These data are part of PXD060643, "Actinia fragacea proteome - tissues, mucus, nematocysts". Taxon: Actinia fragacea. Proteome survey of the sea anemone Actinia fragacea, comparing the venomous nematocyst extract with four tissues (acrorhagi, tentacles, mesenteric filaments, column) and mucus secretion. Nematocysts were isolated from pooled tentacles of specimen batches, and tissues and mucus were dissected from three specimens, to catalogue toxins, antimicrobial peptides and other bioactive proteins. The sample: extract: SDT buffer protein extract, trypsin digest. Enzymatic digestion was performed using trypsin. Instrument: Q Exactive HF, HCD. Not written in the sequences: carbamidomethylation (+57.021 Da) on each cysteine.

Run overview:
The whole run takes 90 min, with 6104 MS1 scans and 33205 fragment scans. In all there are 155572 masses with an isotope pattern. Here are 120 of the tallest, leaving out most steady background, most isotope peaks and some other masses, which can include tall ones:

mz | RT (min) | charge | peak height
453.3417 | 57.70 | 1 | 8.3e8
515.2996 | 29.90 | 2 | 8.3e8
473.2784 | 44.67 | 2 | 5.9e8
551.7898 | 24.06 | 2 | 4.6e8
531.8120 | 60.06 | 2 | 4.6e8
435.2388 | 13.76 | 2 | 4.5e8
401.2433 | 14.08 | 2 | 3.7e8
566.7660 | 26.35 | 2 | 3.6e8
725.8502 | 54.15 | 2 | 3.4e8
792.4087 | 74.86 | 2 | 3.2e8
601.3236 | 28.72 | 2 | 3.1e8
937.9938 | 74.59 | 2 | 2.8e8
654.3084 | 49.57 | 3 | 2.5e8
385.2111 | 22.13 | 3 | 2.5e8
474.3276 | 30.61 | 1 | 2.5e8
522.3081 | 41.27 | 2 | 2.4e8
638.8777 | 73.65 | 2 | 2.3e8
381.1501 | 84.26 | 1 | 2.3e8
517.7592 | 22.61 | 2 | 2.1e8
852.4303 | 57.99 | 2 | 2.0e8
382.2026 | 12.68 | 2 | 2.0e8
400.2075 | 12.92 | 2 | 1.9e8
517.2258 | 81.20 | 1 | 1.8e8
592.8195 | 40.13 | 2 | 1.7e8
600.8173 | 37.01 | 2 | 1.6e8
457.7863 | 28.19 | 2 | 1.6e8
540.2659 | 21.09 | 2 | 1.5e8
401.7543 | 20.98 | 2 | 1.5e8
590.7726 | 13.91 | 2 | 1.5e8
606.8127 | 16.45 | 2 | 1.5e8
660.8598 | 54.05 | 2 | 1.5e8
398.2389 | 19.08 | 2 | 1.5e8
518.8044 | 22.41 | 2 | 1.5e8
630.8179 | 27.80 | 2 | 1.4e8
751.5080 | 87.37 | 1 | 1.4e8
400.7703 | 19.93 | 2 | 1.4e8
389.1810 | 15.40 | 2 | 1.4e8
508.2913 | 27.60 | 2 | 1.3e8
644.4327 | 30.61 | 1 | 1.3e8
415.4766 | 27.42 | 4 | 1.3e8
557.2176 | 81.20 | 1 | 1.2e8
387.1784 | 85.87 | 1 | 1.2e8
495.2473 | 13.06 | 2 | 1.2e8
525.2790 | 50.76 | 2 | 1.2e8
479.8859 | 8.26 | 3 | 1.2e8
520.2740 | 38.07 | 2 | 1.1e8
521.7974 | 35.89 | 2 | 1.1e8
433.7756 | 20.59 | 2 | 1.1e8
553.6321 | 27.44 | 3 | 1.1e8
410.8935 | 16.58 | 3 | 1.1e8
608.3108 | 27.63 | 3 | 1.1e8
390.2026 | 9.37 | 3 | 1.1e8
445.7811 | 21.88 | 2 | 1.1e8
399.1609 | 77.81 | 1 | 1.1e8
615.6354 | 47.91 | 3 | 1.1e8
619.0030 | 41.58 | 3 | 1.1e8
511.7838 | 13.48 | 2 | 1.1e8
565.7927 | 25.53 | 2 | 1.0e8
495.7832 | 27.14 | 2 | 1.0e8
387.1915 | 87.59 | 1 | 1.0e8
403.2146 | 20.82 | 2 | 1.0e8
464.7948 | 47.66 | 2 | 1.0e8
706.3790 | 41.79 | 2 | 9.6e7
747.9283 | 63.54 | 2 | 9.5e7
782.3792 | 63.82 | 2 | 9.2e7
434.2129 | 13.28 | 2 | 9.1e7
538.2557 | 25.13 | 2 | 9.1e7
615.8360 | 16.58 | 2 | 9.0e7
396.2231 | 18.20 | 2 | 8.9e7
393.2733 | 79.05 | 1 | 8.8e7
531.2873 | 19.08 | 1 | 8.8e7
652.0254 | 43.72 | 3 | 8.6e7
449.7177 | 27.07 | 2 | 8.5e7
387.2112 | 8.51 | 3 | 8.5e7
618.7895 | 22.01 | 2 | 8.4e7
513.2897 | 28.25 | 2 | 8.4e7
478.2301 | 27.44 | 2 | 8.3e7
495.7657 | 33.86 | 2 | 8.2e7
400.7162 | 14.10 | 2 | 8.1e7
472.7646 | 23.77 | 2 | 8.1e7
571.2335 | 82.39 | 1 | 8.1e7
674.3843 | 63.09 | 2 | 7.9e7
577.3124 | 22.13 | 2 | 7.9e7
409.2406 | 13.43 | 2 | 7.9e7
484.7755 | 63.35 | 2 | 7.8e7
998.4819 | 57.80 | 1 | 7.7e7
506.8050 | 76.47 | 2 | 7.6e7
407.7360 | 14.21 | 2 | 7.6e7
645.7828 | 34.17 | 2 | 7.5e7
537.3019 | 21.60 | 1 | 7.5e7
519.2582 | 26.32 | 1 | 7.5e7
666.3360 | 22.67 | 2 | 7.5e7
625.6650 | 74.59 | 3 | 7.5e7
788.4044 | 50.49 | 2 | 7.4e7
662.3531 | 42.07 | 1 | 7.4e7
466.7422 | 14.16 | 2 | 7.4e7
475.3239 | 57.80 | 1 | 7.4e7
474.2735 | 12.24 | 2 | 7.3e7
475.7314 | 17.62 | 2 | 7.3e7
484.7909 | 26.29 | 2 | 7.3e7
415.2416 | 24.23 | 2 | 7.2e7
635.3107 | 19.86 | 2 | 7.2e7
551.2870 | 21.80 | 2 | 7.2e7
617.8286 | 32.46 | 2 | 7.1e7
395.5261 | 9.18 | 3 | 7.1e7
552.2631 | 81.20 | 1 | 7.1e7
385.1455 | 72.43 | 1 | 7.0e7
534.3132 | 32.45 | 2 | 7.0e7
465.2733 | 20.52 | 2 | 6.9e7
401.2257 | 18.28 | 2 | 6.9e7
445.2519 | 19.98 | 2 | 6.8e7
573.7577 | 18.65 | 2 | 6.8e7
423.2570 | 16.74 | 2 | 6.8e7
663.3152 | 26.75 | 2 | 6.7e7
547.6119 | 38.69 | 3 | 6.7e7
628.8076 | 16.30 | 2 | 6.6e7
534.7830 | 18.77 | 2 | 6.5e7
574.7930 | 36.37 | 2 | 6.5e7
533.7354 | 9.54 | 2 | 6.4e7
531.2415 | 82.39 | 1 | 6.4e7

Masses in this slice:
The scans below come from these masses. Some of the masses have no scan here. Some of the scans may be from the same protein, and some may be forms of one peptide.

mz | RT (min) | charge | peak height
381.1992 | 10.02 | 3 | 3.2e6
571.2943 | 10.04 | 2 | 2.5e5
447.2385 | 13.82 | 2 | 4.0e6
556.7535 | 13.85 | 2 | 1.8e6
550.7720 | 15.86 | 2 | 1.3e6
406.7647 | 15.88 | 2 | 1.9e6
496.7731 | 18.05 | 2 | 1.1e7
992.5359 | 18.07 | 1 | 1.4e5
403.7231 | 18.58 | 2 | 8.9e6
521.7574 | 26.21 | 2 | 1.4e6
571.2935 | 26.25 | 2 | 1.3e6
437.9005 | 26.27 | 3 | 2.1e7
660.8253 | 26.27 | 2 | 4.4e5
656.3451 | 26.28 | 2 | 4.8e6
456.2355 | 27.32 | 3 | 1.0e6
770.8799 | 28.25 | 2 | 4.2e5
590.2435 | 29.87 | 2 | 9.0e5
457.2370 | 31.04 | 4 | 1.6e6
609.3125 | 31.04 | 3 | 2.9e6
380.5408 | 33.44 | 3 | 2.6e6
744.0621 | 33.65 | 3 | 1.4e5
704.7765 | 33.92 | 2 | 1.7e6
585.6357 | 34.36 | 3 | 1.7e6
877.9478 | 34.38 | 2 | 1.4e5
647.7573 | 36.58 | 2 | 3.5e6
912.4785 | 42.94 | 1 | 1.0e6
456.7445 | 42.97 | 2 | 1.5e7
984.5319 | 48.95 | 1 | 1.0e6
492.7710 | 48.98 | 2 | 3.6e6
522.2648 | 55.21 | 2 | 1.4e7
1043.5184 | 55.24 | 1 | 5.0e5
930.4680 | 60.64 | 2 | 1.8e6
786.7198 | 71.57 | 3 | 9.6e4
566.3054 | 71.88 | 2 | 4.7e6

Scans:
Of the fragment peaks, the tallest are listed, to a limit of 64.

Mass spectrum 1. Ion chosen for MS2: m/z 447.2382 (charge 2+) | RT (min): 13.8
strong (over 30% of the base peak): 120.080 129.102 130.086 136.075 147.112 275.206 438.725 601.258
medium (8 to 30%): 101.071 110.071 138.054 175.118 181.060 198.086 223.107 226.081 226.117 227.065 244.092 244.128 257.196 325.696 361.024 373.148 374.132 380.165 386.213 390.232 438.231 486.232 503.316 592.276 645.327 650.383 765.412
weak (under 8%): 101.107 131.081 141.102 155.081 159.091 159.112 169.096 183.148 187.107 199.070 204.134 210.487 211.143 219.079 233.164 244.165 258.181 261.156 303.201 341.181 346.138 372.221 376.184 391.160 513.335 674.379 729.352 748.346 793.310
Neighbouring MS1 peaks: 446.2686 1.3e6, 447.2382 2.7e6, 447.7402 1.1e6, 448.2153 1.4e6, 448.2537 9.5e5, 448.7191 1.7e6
Matched peaks:
y1: 147.112
y2: 275.206
y3: 390.232
y4: 503.316
y5: 650.383
y5++: 325.696
y6: 765.412
b2: 244.092
b3: 391.160
y1-H2O: 129.102
y1-NH3: 130.086
y2-H2O: 257.196
y2-NH3: 258.181
y3-H2O: 372.221
b2-H2O: 226.081
b2-NH3: 227.065
b3-H2O: 373.148
b3-NH3: 374.132
b4-H2O: 486.232
b5-H2O: 601.258
b6-H2O: 729.352
a1: 101.071
prec-H2O++: 438.231
prec-NH3++: 438.725
int FL-CO: 233.164
int DK: 244.128
int FL: 261.156
int DFL: 376.184
Imm-K: 101.107
Imm-F: 120.080
Putative IDs: {"QDFLDKK": "99%"}
From: Protein disulfide-isomerase (LOC116295368, A0A6P8I2E5, Actinia tenebrosa)

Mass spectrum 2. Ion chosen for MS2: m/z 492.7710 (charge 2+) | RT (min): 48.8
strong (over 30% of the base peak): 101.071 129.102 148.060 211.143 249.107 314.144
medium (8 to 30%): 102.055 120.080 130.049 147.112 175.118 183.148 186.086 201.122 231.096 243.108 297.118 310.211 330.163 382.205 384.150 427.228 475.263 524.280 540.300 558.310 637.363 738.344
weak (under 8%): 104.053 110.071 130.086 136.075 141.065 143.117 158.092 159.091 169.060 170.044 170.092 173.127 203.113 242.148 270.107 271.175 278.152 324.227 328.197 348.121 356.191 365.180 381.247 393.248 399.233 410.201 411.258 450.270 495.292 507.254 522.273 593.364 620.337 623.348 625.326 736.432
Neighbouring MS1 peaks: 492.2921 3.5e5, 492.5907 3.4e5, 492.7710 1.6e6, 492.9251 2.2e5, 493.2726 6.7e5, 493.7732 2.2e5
Matched peaks:
y1: 148.060
y2: 249.107
y5: 558.310
b2: 186.086
b3: 314.144
b4: 427.228
b5: 524.280
b6: 637.363
b7: 736.432
y1-H2O: 130.049
y2-H2O: 231.096
y3-H2O: 330.163
y5-H2O: 540.300
b2-NH3: 169.060
b3-NH3: 297.118
b4-NH3: 410.201
b5-NH3: 507.254
b6-NH3: 620.337
a2: 158.092
a4: 399.233
int VT-CO: 173.127
int LP-CO: 183.148
int VT: 201.122
int LP: 211.143
int QL: 242.148
int NQ: 243.108
int PLV: 310.211
int LPL: 324.227
int NQL: 356.191
int PLVT: 411.258
Imm-Q: 101.071
Imm-E: 102.055
Putative IDs: {"ANQLPLVTE": "99%"}
From: Protein disulfide-isomerase (LOC116295368, A0A6P8I2E5, Actinia tenebrosa)

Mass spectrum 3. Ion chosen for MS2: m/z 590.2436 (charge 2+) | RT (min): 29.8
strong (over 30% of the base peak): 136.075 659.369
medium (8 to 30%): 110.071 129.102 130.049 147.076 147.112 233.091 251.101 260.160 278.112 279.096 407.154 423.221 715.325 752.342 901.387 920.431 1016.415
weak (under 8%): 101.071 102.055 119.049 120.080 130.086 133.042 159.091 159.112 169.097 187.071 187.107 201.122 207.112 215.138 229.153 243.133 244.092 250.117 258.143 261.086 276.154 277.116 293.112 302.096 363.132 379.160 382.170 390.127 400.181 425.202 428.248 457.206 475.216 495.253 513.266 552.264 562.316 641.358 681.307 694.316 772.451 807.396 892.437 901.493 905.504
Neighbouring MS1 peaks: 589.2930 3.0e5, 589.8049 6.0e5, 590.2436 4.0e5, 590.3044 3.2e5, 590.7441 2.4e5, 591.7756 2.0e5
Matched peaks:
y1: 147.112
y2: 276.154
y3: 423.221
y4: 552.264
y5: 715.325
y7: 901.387
y8: 1016.415
b2: 279.096
y1-H2O: 129.102
y1-NH3: 130.086
y2-H2O: 258.143
b2-H2O: 261.086
a2: 251.101
int DGE: 302.096
Imm-E: 102.055
Imm-F: 120.080
Imm-Y: 136.075
Putative IDs: {"YDGEYEFEK": "99%"}
From: Protein disulfide-isomerase (LOC116295368, A0A6P8I2E5, Actinia tenebrosa)

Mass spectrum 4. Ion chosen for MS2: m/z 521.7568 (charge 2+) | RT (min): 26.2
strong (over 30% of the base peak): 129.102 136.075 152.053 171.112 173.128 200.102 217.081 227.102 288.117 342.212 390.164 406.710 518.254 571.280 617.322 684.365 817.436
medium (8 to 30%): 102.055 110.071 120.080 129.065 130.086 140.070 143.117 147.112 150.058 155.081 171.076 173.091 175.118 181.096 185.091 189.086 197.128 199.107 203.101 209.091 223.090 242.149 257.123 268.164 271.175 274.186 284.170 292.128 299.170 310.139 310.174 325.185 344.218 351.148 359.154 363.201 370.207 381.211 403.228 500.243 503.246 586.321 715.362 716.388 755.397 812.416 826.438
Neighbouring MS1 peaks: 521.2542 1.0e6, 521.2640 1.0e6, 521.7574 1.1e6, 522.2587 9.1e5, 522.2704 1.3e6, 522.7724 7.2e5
Matched peaks:
y1: 147.112
y2: 284.170
y4: 500.243
y5: 571.280
y6: 684.365
y7: 755.397
y8: 826.438
b2: 217.081
b3: 288.117
b4: 359.154
y1-H2O: 129.102
y1-NH3: 130.086
a2: 189.086
Imm-E: 102.055
Imm-H: 110.071
Putative IDs: {"TDAAIASEHK": "90%"}
From: Protein disulfide-isomerase (LOC116295368, A0A6P8I2E5, Actinia tenebrosa)

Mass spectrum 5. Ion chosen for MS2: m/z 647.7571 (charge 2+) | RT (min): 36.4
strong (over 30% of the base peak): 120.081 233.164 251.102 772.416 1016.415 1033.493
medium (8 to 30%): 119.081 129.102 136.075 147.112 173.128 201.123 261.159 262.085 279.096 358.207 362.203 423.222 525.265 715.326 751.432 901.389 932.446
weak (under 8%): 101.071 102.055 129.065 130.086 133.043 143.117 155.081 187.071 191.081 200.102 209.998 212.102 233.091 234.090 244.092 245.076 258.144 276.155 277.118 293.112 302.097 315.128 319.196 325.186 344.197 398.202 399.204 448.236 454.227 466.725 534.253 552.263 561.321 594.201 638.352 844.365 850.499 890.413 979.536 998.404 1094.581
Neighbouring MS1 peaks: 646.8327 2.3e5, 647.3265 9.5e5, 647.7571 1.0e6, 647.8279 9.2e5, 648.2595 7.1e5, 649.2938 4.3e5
Against scan 3, the neutral mass is about 115.03 Da heavier. Recurring here: that scan's y1, y2, y3, y4, y5, y7 and y8.
Matched peaks:
y1: 147.112
y2: 276.155
y3: 423.222
y4: 552.263
y5: 715.326
y6: 844.365
y7: 901.389
y8: 1016.415
b2: 279.096
y1-H2O: 129.102
y1-NH3: 130.086
y2-H2O: 258.144
y4-H2O: 534.253
y8-H2O: 998.404
a2: 251.102
int GE: 187.071
int EF: 277.118
int EY: 293.112
int DGE: 302.097
Imm-E: 102.055
Imm-F: 120.081
Imm-Y: 136.075
Putative IDs: {"DYDGEYEFEK": "99%"}
From: Protein disulfide-isomerase (LOC116295368, A0A6P8I2E5, Actinia tenebrosa)

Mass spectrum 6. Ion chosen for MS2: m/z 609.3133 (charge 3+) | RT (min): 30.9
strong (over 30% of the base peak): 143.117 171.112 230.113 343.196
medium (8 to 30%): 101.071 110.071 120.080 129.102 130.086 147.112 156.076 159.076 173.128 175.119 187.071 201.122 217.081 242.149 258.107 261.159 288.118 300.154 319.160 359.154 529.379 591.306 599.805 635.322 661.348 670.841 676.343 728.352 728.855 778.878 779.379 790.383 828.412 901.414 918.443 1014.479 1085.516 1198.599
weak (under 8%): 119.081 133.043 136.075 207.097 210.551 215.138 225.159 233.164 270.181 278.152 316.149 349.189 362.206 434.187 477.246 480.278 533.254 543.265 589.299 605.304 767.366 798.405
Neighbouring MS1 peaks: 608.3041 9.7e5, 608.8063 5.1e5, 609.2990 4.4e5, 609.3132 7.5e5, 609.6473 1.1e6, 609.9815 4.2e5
Matched peaks:
y1: 147.112
y3: 319.160
y4: 434.187
y5: 533.254
y6: 661.348
y7: 798.405
y9: 1014.479
y10: 1085.516
y10++: 543.265
y11: 1198.599
y11++: 599.805
y12++: 635.322
y13++: 670.841
y14++: 728.352
y15++: 778.878
y16++: 828.412
b2: 171.112
b3: 270.181
y1-H2O: 129.102
y1-NH3: 130.086
a2: 143.117
int DAA: 258.107
int TDA: 288.118
int VTD: 316.149
int KVD: 343.196
int TDAA: 359.154
Imm-H: 110.071
y14++ M+1: 728.855
y15++ M+1: 779.379
Putative IDs: {"GLVTDAAIASEHKVDGDK": "99%"}
From: Protein disulfide-isomerase (LOC116295368, A0A6P8I2E5, Actinia tenebrosa)

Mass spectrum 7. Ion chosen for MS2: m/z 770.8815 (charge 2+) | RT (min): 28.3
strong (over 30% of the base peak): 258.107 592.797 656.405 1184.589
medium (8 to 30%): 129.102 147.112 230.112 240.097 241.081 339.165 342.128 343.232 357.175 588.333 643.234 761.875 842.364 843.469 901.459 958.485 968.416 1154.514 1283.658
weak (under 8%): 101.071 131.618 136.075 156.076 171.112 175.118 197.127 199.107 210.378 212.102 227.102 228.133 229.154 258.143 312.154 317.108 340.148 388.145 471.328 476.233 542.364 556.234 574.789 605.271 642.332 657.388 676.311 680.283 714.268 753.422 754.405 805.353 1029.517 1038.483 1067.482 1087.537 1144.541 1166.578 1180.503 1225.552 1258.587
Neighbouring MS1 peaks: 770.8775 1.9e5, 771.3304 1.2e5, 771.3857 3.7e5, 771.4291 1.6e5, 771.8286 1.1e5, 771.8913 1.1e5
Matched peaks:
y1: 147.112
y3: 343.232
y4: 471.328
y5: 542.364
y6: 657.388
y7: 843.469
y9: 1087.537
y10: 1184.589
y10++: 592.797
y11: 1283.658
y11++: 642.332
b2: 258.107
b3: 357.175
y1-H2O: 129.102
y2-NH3: 229.154
y10-H2O: 1166.578
b2-H2O: 240.097
b2-NH3: 241.081
b3-H2O: 339.165
b3-NH3: 340.148
b6-H2O: 680.283
a1: 101.071
a2: 230.112
prec-H2O++: 761.875
int VP: 197.127
int PE-CO: 199.107
int PE: 227.102
int PED: 342.128
int PEDWD: 643.234
int PEDWDA: 714.268
Putative IDs: {"QEVPEDWDAKPVK": "99%"}
From: Protein disulfide-isomerase (LOC116295368, A0A6P8I2E5, Actinia tenebrosa)

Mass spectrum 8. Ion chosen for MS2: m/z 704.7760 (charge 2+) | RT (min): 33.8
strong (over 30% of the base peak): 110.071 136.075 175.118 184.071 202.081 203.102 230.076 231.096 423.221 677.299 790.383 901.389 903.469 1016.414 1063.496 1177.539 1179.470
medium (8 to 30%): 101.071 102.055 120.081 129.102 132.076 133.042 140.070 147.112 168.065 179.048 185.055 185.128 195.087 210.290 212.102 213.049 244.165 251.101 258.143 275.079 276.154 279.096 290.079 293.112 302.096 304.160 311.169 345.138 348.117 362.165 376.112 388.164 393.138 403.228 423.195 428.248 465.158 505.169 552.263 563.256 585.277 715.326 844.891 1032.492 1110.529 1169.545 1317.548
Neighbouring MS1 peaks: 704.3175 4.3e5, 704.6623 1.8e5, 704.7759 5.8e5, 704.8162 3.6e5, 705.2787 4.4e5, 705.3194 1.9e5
Compared with scan 5, this peptide measures about 114.04 Da heavier. Shared peaks include that scan's y1, y2, y3, y4, y5, y7 and y8. Shifted by that mass: that scan's b2 to 393.138 (b3 here).
Matched peaks:
y1: 147.112
y2: 276.154
y3: 423.221
y4: 552.263
y5: 715.326
y7: 901.389
y8: 1016.414
y9: 1179.470
b2: 230.076
b3: 393.138
y1-H2O: 129.102
y2-H2O: 258.143
b2-NH3: 213.049
b3-NH3: 376.112
a2: 202.081
int DGE: 302.096
int YDGE: 465.158
Imm-E: 102.055
Imm-F: 120.081
Imm-Y: 136.075
Putative IDs: {"NDYDGEYEFEK": "99%"}
From: Protein disulfide-isomerase (LOC116295368, A0A6P8I2E5, Actinia tenebrosa)

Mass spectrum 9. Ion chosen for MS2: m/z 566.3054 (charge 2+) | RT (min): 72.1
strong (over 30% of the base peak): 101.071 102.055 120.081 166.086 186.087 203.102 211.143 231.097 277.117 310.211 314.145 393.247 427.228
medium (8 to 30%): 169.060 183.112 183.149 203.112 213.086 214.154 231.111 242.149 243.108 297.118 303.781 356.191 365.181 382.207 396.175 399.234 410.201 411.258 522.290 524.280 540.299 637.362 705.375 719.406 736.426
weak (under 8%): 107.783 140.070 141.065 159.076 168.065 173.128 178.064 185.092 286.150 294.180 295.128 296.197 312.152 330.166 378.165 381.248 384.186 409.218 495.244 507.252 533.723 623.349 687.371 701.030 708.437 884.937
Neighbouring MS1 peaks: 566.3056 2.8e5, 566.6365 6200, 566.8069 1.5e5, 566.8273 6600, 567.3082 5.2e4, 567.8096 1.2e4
Relative to scan 2, this peptide measures about 147.07 Da heavier. The peaks in common include that scan's b2, b3, b4, b5, b6 and b7. Moved by the same mass: that scan's y1 to 295.128 (y2 here), y2 to 396.175 (y3 here), y5 to 705.375 (y6 here).
Matched peaks:
y1: 166.086
y2: 295.128
y3: 396.175
y4: 495.244
y6: 705.375
b2: 186.087
b3: 314.145
b4: 427.228
b5: 524.280
b6: 637.362
b7: 736.426
y2-H2O: 277.117
y3-H2O: 378.165
y6-H2O: 687.371
b2-NH3: 169.060
b3-NH3: 297.118
b4-H2O: 409.218
b4-NH3: 410.201
b5-NH3: 507.252
b7-NH3: 719.406
a3: 286.150
a4: 399.234
a7: 708.437
int LP-CO: 183.149
int TE-CO: 203.102
int LP: 211.143
int TE-H2O: 213.086
int QL-CO: 214.154
int TE: 231.097
int QL: 242.149
int NQ: 243.108
int PLV: 310.211
int VTE-H2O: 312.152
int VTE: 330.166
int NQL: 356.191
int PLVT: 411.258
int PLVTE: 540.299
Imm-Q: 101.071
Imm-E: 102.055
Imm-F: 120.081
Putative IDs: {"ANQLPLVTEF": "99%"}
From: Protein disulfide-isomerase (LOC116295368, A0A6P8I2E5, Actinia tenebrosa)

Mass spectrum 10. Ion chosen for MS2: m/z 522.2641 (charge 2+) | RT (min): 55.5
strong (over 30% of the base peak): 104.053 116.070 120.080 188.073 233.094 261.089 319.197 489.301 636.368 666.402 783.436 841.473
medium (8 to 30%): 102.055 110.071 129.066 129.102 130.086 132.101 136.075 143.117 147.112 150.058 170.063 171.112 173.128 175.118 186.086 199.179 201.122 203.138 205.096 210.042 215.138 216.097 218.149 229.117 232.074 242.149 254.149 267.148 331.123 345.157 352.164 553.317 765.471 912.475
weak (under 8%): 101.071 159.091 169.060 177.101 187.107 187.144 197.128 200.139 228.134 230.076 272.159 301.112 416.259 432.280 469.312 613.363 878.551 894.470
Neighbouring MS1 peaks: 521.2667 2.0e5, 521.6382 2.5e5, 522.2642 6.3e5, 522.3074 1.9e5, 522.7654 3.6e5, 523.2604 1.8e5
Matched peaks:
y1: 147.112
y2: 218.149
y3: 319.197
y4: 432.280
y5: 489.301
y6: 636.368
y7: 783.436
y8: 912.475
b2: 261.089
y1-H2O: 129.102
y1-NH3: 130.086
y2-H2O: 200.139
y2-NH3: 201.122
y8-H2O: 894.470
a2: 233.094
int GI-CO: 143.117
int GI: 171.112
int FG-CO: 177.101
int IT-CO: 187.144
int IT-H2O: 197.128
int FG: 205.096
int IT: 215.138
int GIT-H2O: 254.149
int GIT: 272.159
int FFG: 352.164
Imm-E: 102.055
Imm-M: 104.053
Imm-F: 120.080
Putative IDs: {"MEFFGITAK": "99%"}
From: Protein disulfide-isomerase (LOC116295368, A0A6P8I2E5, Actinia tenebrosa)

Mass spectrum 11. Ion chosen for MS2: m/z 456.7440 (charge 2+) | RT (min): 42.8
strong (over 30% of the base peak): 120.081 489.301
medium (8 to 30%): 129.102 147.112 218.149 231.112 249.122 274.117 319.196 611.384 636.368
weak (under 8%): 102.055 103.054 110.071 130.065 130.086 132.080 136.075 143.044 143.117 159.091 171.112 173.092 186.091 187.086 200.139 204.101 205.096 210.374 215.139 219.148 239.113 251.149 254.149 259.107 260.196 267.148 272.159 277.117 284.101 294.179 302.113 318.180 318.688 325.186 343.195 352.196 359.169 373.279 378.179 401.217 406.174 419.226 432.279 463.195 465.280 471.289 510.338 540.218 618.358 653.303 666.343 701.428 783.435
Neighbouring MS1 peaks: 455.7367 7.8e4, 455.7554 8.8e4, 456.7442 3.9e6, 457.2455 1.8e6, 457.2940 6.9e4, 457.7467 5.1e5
Against scan 10, this peptide measures about 131.04 Da lighter. Recurring here: that scan's y1, y2, y3, y4, y5, y6 and y7.
Matched peaks:
y1: 147.112
y2: 218.149
y3: 319.196
y4: 432.279
y5: 489.301
y6: 636.368
y6++: 318.688
y7: 783.435
b2: 277.117
y1-H2O: 129.102
y1-NH3: 130.086
y2-H2O: 200.139
y5-H2O: 471.289
y6-H2O: 618.358
b2-H2O: 259.107
b3-H2O: 406.174
b4-H2O: 463.195
a1: 102.055
a2: 249.122
int GI-CO: 143.117
int GI: 171.112
int TA: 173.092
int FG: 205.096
int IT: 215.139
int GIT-H2O: 254.149
int GIT: 272.159
int FGI: 318.180
int GITA: 343.195
int FGIT: 419.226
Imm-F: 120.081
Putative IDs: {"EFFGITAK": "99%"}
From: Protein disulfide-isomerase (LOC116295368, A0A6P8I2E5, Actinia tenebrosa)

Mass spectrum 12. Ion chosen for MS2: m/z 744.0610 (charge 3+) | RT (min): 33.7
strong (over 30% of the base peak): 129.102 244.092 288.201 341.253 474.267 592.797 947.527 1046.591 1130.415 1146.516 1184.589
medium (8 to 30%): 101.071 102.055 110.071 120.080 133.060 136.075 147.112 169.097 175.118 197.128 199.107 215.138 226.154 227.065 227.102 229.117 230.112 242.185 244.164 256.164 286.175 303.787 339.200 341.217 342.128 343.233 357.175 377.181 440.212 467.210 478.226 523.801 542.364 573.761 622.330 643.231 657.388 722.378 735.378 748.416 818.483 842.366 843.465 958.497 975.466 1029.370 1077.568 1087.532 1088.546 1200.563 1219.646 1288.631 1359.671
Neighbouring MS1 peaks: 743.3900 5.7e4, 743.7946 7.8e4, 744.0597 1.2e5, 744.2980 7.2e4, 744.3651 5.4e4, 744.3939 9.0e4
Compared with scan 7, this peptide measures about 689.41 Da heavier. The peaks in common include scan 7's y1, y3, y5, y6, y7, y9, y10 and y10++. Moved by the same mass: that scan's b2 to 947.527 (b8 here), b3 to 1046.591 (b9 here).
Matched peaks:
y1: 147.112
y3: 343.233
y5: 542.364
y6: 657.388
y7: 843.465
y8: 958.497
y9: 1087.532
y10: 1184.589
y10++: 592.797
b2: 226.154
b7: 818.483
b8: 947.527
b8++: 474.267
b9: 1046.591
b9++: 523.801
y1-H2O: 129.102
int PED: 342.128
int QEV: 357.175
int PEDWD: 643.231
Imm-Q: 101.071
Imm-E: 102.055
Imm-H: 110.071
Putative IDs: {"KPHLLTQEVPEDWDAKPVK": "99%"}
From: Protein disulfide-isomerase (LOC116295368, A0A6P8I2E5, Actinia tenebrosa)

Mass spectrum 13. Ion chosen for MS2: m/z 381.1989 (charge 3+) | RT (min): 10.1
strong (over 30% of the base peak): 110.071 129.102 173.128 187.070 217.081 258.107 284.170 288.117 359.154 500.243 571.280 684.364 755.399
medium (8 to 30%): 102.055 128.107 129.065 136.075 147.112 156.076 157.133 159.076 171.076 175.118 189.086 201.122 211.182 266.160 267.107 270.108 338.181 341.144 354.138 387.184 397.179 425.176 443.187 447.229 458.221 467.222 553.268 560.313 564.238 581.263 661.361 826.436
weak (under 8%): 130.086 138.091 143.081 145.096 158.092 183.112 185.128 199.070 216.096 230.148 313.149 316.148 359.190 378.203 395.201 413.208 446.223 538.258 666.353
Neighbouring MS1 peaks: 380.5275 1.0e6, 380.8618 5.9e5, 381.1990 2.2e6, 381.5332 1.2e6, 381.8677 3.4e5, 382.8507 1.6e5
Relative to scan 4, this peptide measures about 99.08 Da heavier. Recurring here: scan 4's y1, y2, y4, y5, y6, y7 and y8. Moved by the same mass: scan 4's b2 to 316.148 (b3 here), b3 to 387.184 (b4 here), b4 to 458.221 (b5 here).
Matched peaks:
y1: 147.112
y2: 284.170
y3: 413.208
y4: 500.243
y5: 571.280
y6: 684.364
y7: 755.399
y7++: 378.203
y8: 826.436
b2: 201.122
b3: 316.148
b4: 387.184
b5: 458.221
y1-H2O: 129.102
y1-NH3: 130.086
y2-H2O: 266.160
y3-H2O: 395.201
y5-H2O: 553.268
y6-H2O: 666.353
b2-H2O: 183.112
a2: 173.128
a4: 359.190
int AA: 143.081
int AI-CO: 157.133
int AS: 159.076
int AI: 185.128
int DA: 187.070
int TD-CO: 189.086
int TD-H2O: 199.070
int TD: 217.081
int DAA: 258.107
int EH: 267.107
int TDA-H2O: 270.108
int TDA: 288.117
int SEH: 354.138
int TDAA: 359.154
int ASEH: 425.176
Imm-E: 102.055
Imm-H: 110.071
Putative IDs: {"VTDAAIASEHK": "99%"}
From: Protein disulfide-isomerase (LOC116295368, A0A6P8I2E5, Actinia tenebrosa)

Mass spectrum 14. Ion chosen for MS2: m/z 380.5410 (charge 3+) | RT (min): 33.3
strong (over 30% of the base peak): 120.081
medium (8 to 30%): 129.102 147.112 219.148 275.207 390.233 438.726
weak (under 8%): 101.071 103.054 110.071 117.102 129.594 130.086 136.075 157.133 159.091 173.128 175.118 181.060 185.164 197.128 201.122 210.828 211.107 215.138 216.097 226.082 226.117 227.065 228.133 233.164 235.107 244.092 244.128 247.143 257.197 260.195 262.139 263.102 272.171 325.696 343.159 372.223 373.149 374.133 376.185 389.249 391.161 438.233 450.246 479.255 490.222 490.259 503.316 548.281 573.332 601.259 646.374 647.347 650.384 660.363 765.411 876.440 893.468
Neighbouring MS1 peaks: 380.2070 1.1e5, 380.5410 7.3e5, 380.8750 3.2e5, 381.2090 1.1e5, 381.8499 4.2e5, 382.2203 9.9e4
Against scan 1, the neutral mass is about 246.14 Da heavier. Recurring here: scan 1's y1, y2, y3, y4, y5, y5++ and y6. Moved by the same mass: that scan's b2 to 490.222 (b4 here).
Matched peaks:
y1: 147.112
y2: 275.207
y3: 390.233
y4: 503.316
y5: 650.384
y5++: 325.696
y6: 765.411
y7: 893.468
b2: 247.143
b4: 490.222
y1-H2O: 129.102
y1-NH3: 130.086
y2-H2O: 257.197
y2-NH3++: 129.594
y3-H2O: 372.223
y7-NH3: 876.440
y7-H2O++: 438.233
y7-NH3++: 438.726
a2: 219.148
int QD-CO: 216.097
int VQ: 228.133
int DF-CO: 235.107
int QD: 244.092
int DK: 244.128
int DF: 263.102
int VQD: 343.159
int DFL: 376.185
int QDF: 391.161
Imm-Q: 101.071
Imm-F: 120.081
Putative IDs: {"FVQDFLDKK": "99%"}
From: Protein disulfide-isomerase (LOC116295368, A0A6P8I2E5, Actinia tenebrosa)

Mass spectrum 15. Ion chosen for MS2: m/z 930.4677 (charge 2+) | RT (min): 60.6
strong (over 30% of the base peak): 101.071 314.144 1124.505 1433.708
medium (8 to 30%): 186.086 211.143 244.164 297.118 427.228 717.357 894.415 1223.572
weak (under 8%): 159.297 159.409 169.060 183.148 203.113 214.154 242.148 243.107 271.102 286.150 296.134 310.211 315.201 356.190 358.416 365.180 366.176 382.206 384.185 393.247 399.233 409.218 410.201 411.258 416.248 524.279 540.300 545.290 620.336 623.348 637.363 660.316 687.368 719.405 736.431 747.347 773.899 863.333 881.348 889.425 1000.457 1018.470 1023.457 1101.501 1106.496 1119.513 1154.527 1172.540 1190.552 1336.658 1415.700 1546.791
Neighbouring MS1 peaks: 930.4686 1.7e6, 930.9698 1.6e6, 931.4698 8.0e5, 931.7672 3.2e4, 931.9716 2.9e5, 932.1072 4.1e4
Compared with scan 9, the neutral mass is about 728.32 Da heavier. Shared peaks include that scan's b2, b3, b4, b5, b6 and b7. Shifted by that mass: scan 9's y1 to 894.415 (y8 here), y2 to 1023.457 (y9 here), y3 to 1124.505 (y10 here), y4 to 1223.572 (y11 here), y6 to 1433.708 (y13 here).
Matched peaks:
y2: 244.164
y3: 315.201
y4: 416.248
y5: 545.290
y6: 660.316
y7: 747.347
y8: 894.415
y9: 1023.457
y10: 1124.505
y11: 1223.572
y12: 1336.658
y13: 1433.708
y13++: 717.357
y14: 1546.791
y14++: 773.899
b2: 186.086
b3: 314.144
b4: 427.228
b5: 524.279
b6: 637.363
b7: 736.431
y10-H2O: 1106.496
y13-H2O: 1415.700
b2-NH3: 169.060
b3-H2O: 296.134
b3-NH3: 297.118
b4-H2O: 409.218
b4-NH3: 410.201
b6-NH3: 620.336
b7-NH3: 719.405
a3: 286.150
a4: 399.233
int LP-CO: 183.148
int LP: 211.143
int QL-CO: 214.154
int QL: 242.148
int NQ: 243.107
int PLV: 310.211
int NQL: 356.190
int PLVT: 411.258
int PLVTE: 540.300
int PLVTEF: 687.368
Imm-Q: 101.071
Putative IDs: {"ANQLPLVTEFSDETAPK": "99%"}
From: Protein disulfide-isomerase (LOC116295368, A0A6P8I2E5, Actinia tenebrosa)

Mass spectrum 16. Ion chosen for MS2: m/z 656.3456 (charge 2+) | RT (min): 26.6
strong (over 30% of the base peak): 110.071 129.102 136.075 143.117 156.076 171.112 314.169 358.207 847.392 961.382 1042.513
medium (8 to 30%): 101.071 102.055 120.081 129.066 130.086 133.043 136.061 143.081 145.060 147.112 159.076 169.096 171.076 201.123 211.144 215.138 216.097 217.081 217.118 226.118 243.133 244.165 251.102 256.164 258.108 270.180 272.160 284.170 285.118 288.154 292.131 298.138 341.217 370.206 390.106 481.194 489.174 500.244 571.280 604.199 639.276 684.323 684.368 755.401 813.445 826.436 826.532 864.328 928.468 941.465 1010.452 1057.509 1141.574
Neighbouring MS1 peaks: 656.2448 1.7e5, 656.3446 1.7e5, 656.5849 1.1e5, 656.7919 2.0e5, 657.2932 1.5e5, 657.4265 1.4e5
Compared with scan 13, this peptide measures about 170.10 Da heavier. The peaks in common include that scan's y1, y2, y4, y5, y6, y7 and y8.
Matched peaks:
y1: 147.112
y2: 284.170
y4: 500.244
y5: 571.280
y6: 684.368
y7: 755.401
y8: 826.436
y9: 941.465
y10: 1042.513
y11: 1141.574
b2: 171.112
b3: 270.180
y1-H2O: 129.102
y1-NH3: 130.086
a2: 143.117
int AAI: 256.164
int DAA: 258.108
int IAS: 272.160
Imm-E: 102.055
Imm-H: 110.071
Putative IDs: {"GLVTDAAIASEHK": "99%"}
From: Protein disulfide-isomerase (LOC116295368, A0A6P8I2E5, Actinia tenebrosa)

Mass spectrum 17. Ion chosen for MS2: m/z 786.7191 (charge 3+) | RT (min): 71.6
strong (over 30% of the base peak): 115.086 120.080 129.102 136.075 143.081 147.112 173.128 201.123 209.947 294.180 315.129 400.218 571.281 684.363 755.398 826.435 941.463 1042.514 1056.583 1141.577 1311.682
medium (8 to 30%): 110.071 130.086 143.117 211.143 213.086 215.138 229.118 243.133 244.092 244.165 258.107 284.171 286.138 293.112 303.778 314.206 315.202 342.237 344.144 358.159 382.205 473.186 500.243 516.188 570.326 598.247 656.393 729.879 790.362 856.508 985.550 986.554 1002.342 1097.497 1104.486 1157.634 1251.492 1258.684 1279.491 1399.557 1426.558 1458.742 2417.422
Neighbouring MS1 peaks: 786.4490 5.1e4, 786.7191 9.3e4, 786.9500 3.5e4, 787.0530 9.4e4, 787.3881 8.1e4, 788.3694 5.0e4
Compared with scan 16, the neutral mass is about 1046.46 Da heavier. Recurring here: scan 16's y4, y5, y6, y7, y8, y9, y10 and y11.
Matched peaks:
y1: 147.112
y2: 284.171
y4: 500.243
y5: 571.281
y6: 684.363
y7: 755.398
y8: 826.435
y9: 941.463
y10: 1042.514
y11: 1141.577
y13: 1311.682
y14: 1458.742
y14++: 729.879
b2: 143.081
b3: 258.107
b4: 315.129
b11: 1104.486
y1-H2O: 129.102
y1-NH3: 130.086
a2: 115.086
int VT-CO: 173.128
int VT: 201.123
int IE-CO: 215.138
int ID: 229.118
int IE: 243.133
int ADG: 244.092
int DGI: 286.138
int LVT: 314.206
int IDD: 344.144
int DIE: 358.159
int DDIE: 473.186
Imm-H: 110.071
Imm-F: 120.080
Putative IDs: {"AADGIDDIEFGLVTDAAIASEHK": "99%"}
From: Protein disulfide-isomerase (LOC116295368, A0A6P8I2E5, Actinia tenebrosa)

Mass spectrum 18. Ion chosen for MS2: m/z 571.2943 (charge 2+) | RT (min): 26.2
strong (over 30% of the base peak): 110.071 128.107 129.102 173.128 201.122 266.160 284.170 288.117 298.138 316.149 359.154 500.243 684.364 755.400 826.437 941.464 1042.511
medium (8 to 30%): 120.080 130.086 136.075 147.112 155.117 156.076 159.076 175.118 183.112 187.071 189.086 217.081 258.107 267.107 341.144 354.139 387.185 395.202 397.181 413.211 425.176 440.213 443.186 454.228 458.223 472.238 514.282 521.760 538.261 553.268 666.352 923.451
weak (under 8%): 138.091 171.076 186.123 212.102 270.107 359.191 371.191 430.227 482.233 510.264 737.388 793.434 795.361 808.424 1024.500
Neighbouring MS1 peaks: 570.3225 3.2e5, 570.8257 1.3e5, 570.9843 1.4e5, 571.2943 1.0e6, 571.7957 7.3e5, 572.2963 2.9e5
The same neutral mass as scan 13, in a different charge state, but 16 min later. The peaks in common include scan 13's b5, y1, y2, y3, y4, y6, y7 and y8.
Matched peaks:
y1: 147.112
y2: 284.170
y3: 413.211
y4: 500.243
y6: 684.364
y7: 755.400
y8: 826.437
y9: 941.464
y10: 1042.511
y10++: 521.760
b2: 201.122
b3: 316.149
b4: 387.185
b5: 458.223
y1-H2O: 129.102
y1-NH3: 130.086
y2-H2O: 266.160
y3-H2O: 395.202
y4-H2O: 482.233
y5-H2O: 553.268
y6-H2O: 666.352
y7-H2O: 737.388
y8-H2O: 808.424
y9-H2O: 923.451
y10-H2O: 1024.500
b2-H2O: 183.112
b3-H2O: 298.138
b5-H2O: 440.213
a2: 173.128
a4: 359.191
a5: 430.227
int AS: 159.076
int DA: 187.071
int TD-CO: 189.086
int TD: 217.081
int DAA: 258.107
int EH: 267.107
int TDA-H2O: 270.107
int TDA: 288.117
int SEH: 354.139
int TDAA: 359.154
int DAAI: 371.191
int ASEH: 425.176
Imm-H: 110.071
Putative IDs: {"VTDAAIASEHK": "99%"}
From: Protein disulfide-isomerase (LOC116295368, A0A6P8I2E5, Actinia tenebrosa)

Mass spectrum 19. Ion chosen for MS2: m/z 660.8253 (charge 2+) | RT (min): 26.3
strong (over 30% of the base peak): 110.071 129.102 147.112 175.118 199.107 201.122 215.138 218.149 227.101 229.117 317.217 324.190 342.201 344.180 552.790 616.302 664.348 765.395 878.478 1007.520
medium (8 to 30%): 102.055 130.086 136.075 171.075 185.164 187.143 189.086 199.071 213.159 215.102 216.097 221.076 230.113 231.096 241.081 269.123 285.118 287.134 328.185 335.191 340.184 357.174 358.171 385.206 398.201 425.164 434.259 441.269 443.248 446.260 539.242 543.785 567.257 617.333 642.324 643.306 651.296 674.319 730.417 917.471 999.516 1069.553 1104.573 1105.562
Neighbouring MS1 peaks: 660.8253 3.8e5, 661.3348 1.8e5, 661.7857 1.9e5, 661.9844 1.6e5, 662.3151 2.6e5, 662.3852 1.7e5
Matched peaks:
y1: 147.112
y3: 335.191
y4: 434.259
y6: 664.348
y7: 765.395
y8: 878.478
y9: 1007.520
y10: 1104.573
y10++: 552.790
y1-H2O: 129.102
y1-NH3: 130.086
y10-H2O++: 543.785
b2-H2O: 199.071
b4-H2O: 425.164
a1: 102.055
a2: 189.086
int PEI: 340.184
int EIT: 344.180
Putative IDs: {"ESPEITTEVTSK": "99%"}
From: Protein disulfide-isomerase (LOC116295368, A0A6P8I2E5, Actinia tenebrosa)

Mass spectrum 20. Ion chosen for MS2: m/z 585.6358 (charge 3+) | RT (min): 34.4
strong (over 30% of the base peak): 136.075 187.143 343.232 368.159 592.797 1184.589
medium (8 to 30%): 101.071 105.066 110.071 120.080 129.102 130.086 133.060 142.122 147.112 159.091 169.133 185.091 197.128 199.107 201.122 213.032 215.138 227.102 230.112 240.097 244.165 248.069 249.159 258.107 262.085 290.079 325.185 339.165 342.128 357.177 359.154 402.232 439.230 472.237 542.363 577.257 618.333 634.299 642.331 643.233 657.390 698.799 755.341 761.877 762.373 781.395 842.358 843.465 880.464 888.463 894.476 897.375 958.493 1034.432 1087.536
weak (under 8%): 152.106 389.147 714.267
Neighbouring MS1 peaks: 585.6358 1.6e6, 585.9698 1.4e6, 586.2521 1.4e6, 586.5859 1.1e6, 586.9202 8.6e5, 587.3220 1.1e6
Compared with scan 7, the neutral mass is about 214.14 Da heavier. Recurring here: scan 7's y3, y5, y6, y7, y9, y10, y10++ and y11++. Shifted by that mass: scan 7's b2 to 472.237 (b4 here).
Matched peaks:
y1: 147.112
y3: 343.232
y5: 542.363
y6: 657.390
y7: 843.465
y8: 958.493
y9: 1087.536
y10: 1184.589
y10++: 592.797
y11++: 642.331
b2: 215.138
b4: 472.237
y1-H2O: 129.102
y1-NH3: 130.086
y13-H2O++: 761.877
y13-NH3++: 762.373
b2-H2O: 197.128
b3-H2O: 325.185
a2: 187.143
int QEV-H2O: 339.165
int PED: 342.128
int QEV: 357.177
int TQE: 359.154
int PEDWD: 643.233
int PEDWDA: 714.267
Imm-Q: 101.071
Imm-W: 159.091
Putative IDs: {"LTQEVPEDWDAKPVK": "99%"}
From: Protein disulfide-isomerase (LOC116295368, A0A6P8I2E5, Actinia tenebrosa)

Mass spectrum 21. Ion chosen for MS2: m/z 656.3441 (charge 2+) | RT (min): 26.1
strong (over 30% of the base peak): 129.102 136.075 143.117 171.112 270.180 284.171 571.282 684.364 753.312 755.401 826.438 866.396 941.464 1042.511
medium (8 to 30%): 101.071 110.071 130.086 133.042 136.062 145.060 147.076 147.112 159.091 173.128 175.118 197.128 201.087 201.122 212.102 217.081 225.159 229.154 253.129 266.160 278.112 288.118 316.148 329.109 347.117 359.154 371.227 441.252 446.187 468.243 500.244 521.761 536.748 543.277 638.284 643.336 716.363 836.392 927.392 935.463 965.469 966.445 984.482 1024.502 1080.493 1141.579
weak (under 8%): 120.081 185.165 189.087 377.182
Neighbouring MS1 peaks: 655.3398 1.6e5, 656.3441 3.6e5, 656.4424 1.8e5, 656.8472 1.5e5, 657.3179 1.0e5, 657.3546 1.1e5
The same precursor as scan 16. Recurring here: scan 16's y4, y5, y6, y7, y8, y9, y10 and y11.
Matched peaks:
y1: 147.112
y2: 284.171
y4: 500.244
y5: 571.282
y6: 684.364
y7: 755.401
y8: 826.438
y9: 941.464
y10: 1042.511
y10++: 521.761
y11: 1141.579
b2: 171.112
b3: 270.180
b4: 371.227
y1-H2O: 129.102
y1-NH3: 130.086
y2-H2O: 266.160
y10-H2O: 1024.502
b5-H2O: 468.243
a2: 143.117
int VT-CO: 173.128
int TD-CO: 189.087
int VT: 201.122
int TD: 217.081
int TDA: 288.118
int VTD: 316.148
int TDAA: 359.154
Imm-H: 110.071
Putative IDs: {"GLVTDAAIASEHK": "99%"}
From: Protein disulfide-isomerase (LOC116295368, A0A6P8I2E5, Actinia tenebrosa)

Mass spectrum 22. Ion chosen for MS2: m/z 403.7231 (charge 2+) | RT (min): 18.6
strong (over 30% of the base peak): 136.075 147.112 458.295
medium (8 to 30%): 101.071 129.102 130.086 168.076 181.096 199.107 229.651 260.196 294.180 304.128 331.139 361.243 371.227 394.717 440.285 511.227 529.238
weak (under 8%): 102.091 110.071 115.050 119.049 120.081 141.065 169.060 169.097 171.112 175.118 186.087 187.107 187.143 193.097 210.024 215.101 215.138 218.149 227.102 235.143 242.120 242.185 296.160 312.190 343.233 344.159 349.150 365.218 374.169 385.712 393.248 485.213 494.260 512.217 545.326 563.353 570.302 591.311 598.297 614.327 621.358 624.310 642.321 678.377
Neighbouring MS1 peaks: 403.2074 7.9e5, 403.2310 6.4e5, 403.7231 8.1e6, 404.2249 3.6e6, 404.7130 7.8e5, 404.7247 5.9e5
Matched peaks:
y1: 147.112
y2: 260.196
y3: 361.243
y4: 458.295
y4++: 229.651
y5: 621.358
y6: 678.377
b2: 186.087
b3: 349.150
y1-H2O: 129.102
y1-NH3: 130.086
y2-H2O: 242.185
y3-H2O: 343.233
y4-H2O: 440.285
b2-H2O: 168.076
b2-NH3: 169.060
b3-H2O: 331.139
b5-H2O: 529.238
b6-H2O: 642.321
a1: 101.071
prec-H2O++: 394.717
int PT-CO: 171.112
int PT-H2O: 181.096
int TI-CO: 187.143
int PT: 199.107
int TI: 215.138
int PTI-H2O: 294.180
int PTI: 312.190
Imm-Y: 136.075
Putative IDs: {"QGYPTIK": "50%", "QGYPTLK": "50%"}
Mass alone cannot separate the I and L versions.
From: Protein disulfide-isomerase (LOC116295368, A0A6P8I2E5, Actinia tenebrosa)

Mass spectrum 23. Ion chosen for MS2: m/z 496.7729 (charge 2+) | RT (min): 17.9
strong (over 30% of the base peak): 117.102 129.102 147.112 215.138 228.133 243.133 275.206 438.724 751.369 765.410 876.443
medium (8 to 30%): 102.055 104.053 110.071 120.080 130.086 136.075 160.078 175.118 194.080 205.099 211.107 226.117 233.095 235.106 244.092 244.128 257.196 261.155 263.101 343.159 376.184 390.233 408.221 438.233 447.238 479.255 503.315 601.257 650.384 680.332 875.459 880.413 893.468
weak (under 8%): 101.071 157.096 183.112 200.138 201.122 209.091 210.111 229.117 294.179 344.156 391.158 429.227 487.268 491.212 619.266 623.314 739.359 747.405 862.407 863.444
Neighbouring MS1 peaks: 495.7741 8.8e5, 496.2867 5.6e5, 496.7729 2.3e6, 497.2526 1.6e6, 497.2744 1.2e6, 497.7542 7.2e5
Against scan 1, the neutral mass is about 99.07 Da heavier. Recurring here: scan 1's y1, y2, y3, y4, y5 and y6. Moved by the same mass: scan 1's b2 to 343.159 (b3 here).
Matched peaks:
y1: 147.112
y2: 275.206
y3: 390.233
y4: 503.315
y5: 650.384
y6: 765.410
y7: 893.468
y7++: 447.238
b2: 228.133
b3: 343.159
y1-H2O: 129.102
y1-NH3: 130.086
y2-H2O: 257.196
y6-H2O: 747.405
y7-H2O: 875.459
y7-NH3: 876.443
y7-H2O++: 438.233
y7-NH3++: 438.724
b2-NH3: 211.107
a2: 200.138
int LD-CO: 201.122
int LD: 229.117
int DF-CO: 235.106
int QD: 244.092
int DK: 244.128
int DF: 263.101
int DFL: 376.184
int QDF: 391.158
int DFLD: 491.212
Imm-Q: 101.071
Imm-F: 120.080
Putative IDs: {"VQDFLDKK": "99%"}
From: Protein disulfide-isomerase (LOC116295368, A0A6P8I2E5, Actinia tenebrosa)

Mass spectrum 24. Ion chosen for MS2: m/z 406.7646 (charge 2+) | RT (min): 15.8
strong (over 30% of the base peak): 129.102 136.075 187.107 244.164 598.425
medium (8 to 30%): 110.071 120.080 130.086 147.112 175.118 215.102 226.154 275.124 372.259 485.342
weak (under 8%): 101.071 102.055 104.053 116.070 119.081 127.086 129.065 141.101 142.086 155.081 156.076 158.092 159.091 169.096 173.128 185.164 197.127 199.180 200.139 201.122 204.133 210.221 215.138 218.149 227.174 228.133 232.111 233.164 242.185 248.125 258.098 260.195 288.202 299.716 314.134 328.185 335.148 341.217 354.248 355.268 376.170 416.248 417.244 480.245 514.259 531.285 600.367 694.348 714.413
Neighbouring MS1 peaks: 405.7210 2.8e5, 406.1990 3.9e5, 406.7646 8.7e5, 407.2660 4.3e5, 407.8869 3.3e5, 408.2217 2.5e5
Matched peaks:
y1: 147.112
y2: 244.164
y3: 372.259
y4: 485.342
y5: 598.425
y5++: 299.716
b2: 215.102
b3: 328.185
y1-H2O: 129.102
y1-NH3: 130.086
y2-H2O: 226.154
y3-H2O: 354.248
a2: 187.107
int LI-CO: 199.180
int LI: 227.174
int IK: 242.185
int LIK: 355.268
Putative IDs: {"DVLIKPK": "95%"}
From: GMP reductase (LOC116304002, A0A6P8ITJ0, Actinia tenebrosa)

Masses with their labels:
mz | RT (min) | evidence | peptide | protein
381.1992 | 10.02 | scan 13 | VTDAAIASEHK | Protein disulfide-isomerase (A0A6P8I2E5)
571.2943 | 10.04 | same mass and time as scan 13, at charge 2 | VTDAAIASEHK | Protein disulfide-isomerase (A0A6P8I2E5)
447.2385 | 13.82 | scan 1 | QDFLDKK | Protein disulfide-isomerase (A0A6P8I2E5)
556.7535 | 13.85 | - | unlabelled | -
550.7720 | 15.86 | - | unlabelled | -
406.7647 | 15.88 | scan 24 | DVLIKPK | GMP reductase (A0A6P8ITJ0)
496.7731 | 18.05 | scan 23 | VQDFLDKK | Protein disulfide-isomerase (A0A6P8I2E5)
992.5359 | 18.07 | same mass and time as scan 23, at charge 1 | VQDFLDKK | Protein disulfide-isomerase (A0A6P8I2E5)
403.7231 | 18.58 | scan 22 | QGYPTIK (I or L uncertain) | Protein disulfide-isomerase (A0A6P8I2E5)
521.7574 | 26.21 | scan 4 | TDAAIASEHK | Protein disulfide-isomerase (A0A6P8I2E5)
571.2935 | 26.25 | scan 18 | VTDAAIASEHK | Protein disulfide-isomerase (A0A6P8I2E5)
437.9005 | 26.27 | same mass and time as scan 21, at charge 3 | GLVTDAAIASEHK | Protein disulfide-isomerase (A0A6P8I2E5)
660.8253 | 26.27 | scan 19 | ESPEITTEVTSK | Protein disulfide-isomerase (A0A6P8I2E5)
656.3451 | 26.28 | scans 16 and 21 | GLVTDAAIASEHK | Protein disulfide-isomerase (A0A6P8I2E5)
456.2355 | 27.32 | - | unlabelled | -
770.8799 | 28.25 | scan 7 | QEVPEDWDAKPVK | Protein disulfide-isomerase (A0A6P8I2E5)
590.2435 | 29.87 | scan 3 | YDGEYEFEK | Protein disulfide-isomerase (A0A6P8I2E5)
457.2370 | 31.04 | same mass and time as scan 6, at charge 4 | GLVTDAAIASEHKVDGDK | Protein disulfide-isomerase (A0A6P8I2E5)
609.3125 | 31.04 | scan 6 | GLVTDAAIASEHKVDGDK | Protein disulfide-isomerase (A0A6P8I2E5)
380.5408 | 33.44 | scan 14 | FVQDFLDKK | Protein disulfide-isomerase (A0A6P8I2E5)
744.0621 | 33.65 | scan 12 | KPHLLTQEVPEDWDAKPVK | Protein disulfide-isomerase (A0A6P8I2E5)
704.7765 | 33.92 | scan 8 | NDYDGEYEFEK | Protein disulfide-isomerase (A0A6P8I2E5)
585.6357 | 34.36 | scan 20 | LTQEVPEDWDAKPVK | Protein disulfide-isomerase (A0A6P8I2E5)
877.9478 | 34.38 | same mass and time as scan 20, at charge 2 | LTQEVPEDWDAKPVK | Protein disulfide-isomerase (A0A6P8I2E5)
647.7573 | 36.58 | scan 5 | DYDGEYEFEK | Protein disulfide-isomerase (A0A6P8I2E5)
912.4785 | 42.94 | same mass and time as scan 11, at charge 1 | EFFGITAK | Protein disulfide-isomerase (A0A6P8I2E5)
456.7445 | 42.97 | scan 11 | EFFGITAK | Protein disulfide-isomerase (A0A6P8I2E5)
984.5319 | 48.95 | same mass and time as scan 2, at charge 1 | ANQLPLVTE | Protein disulfide-isomerase (A0A6P8I2E5)
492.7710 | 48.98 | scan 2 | ANQLPLVTE | Protein disulfide-isomerase (A0A6P8I2E5)
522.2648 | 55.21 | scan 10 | MEFFGITAK | Protein disulfide-isomerase (A0A6P8I2E5)
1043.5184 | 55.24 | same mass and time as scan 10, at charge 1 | MEFFGITAK | Protein disulfide-isomerase (A0A6P8I2E5)
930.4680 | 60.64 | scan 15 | ANQLPLVTEFSDETAPK | Protein disulfide-isomerase (A0A6P8I2E5)
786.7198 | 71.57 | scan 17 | AADGIDDIEFGLVTDAAIASEHK | Protein disulfide-isomerase (A0A6P8I2E5)
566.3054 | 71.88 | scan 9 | ANQLPLVTEF | Protein disulfide-isomerase (A0A6P8I2E5)

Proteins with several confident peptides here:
- Scans 1, 2, 3, 4, 5, 6, 7, 8, 9, 10, 11, 12, 13, 14, 15, 16, 17, 18, 19, 20, 21, 22 and 23: 21 peptides of Protein disulfide-isomerase (LOC116295368, A0A6P8I2E5, Actinia tenebrosa). These scans cover residues 97-103, 171-198, 210-220, 227-243, 298-306, 327-347 and 349-367 of its 517 residues.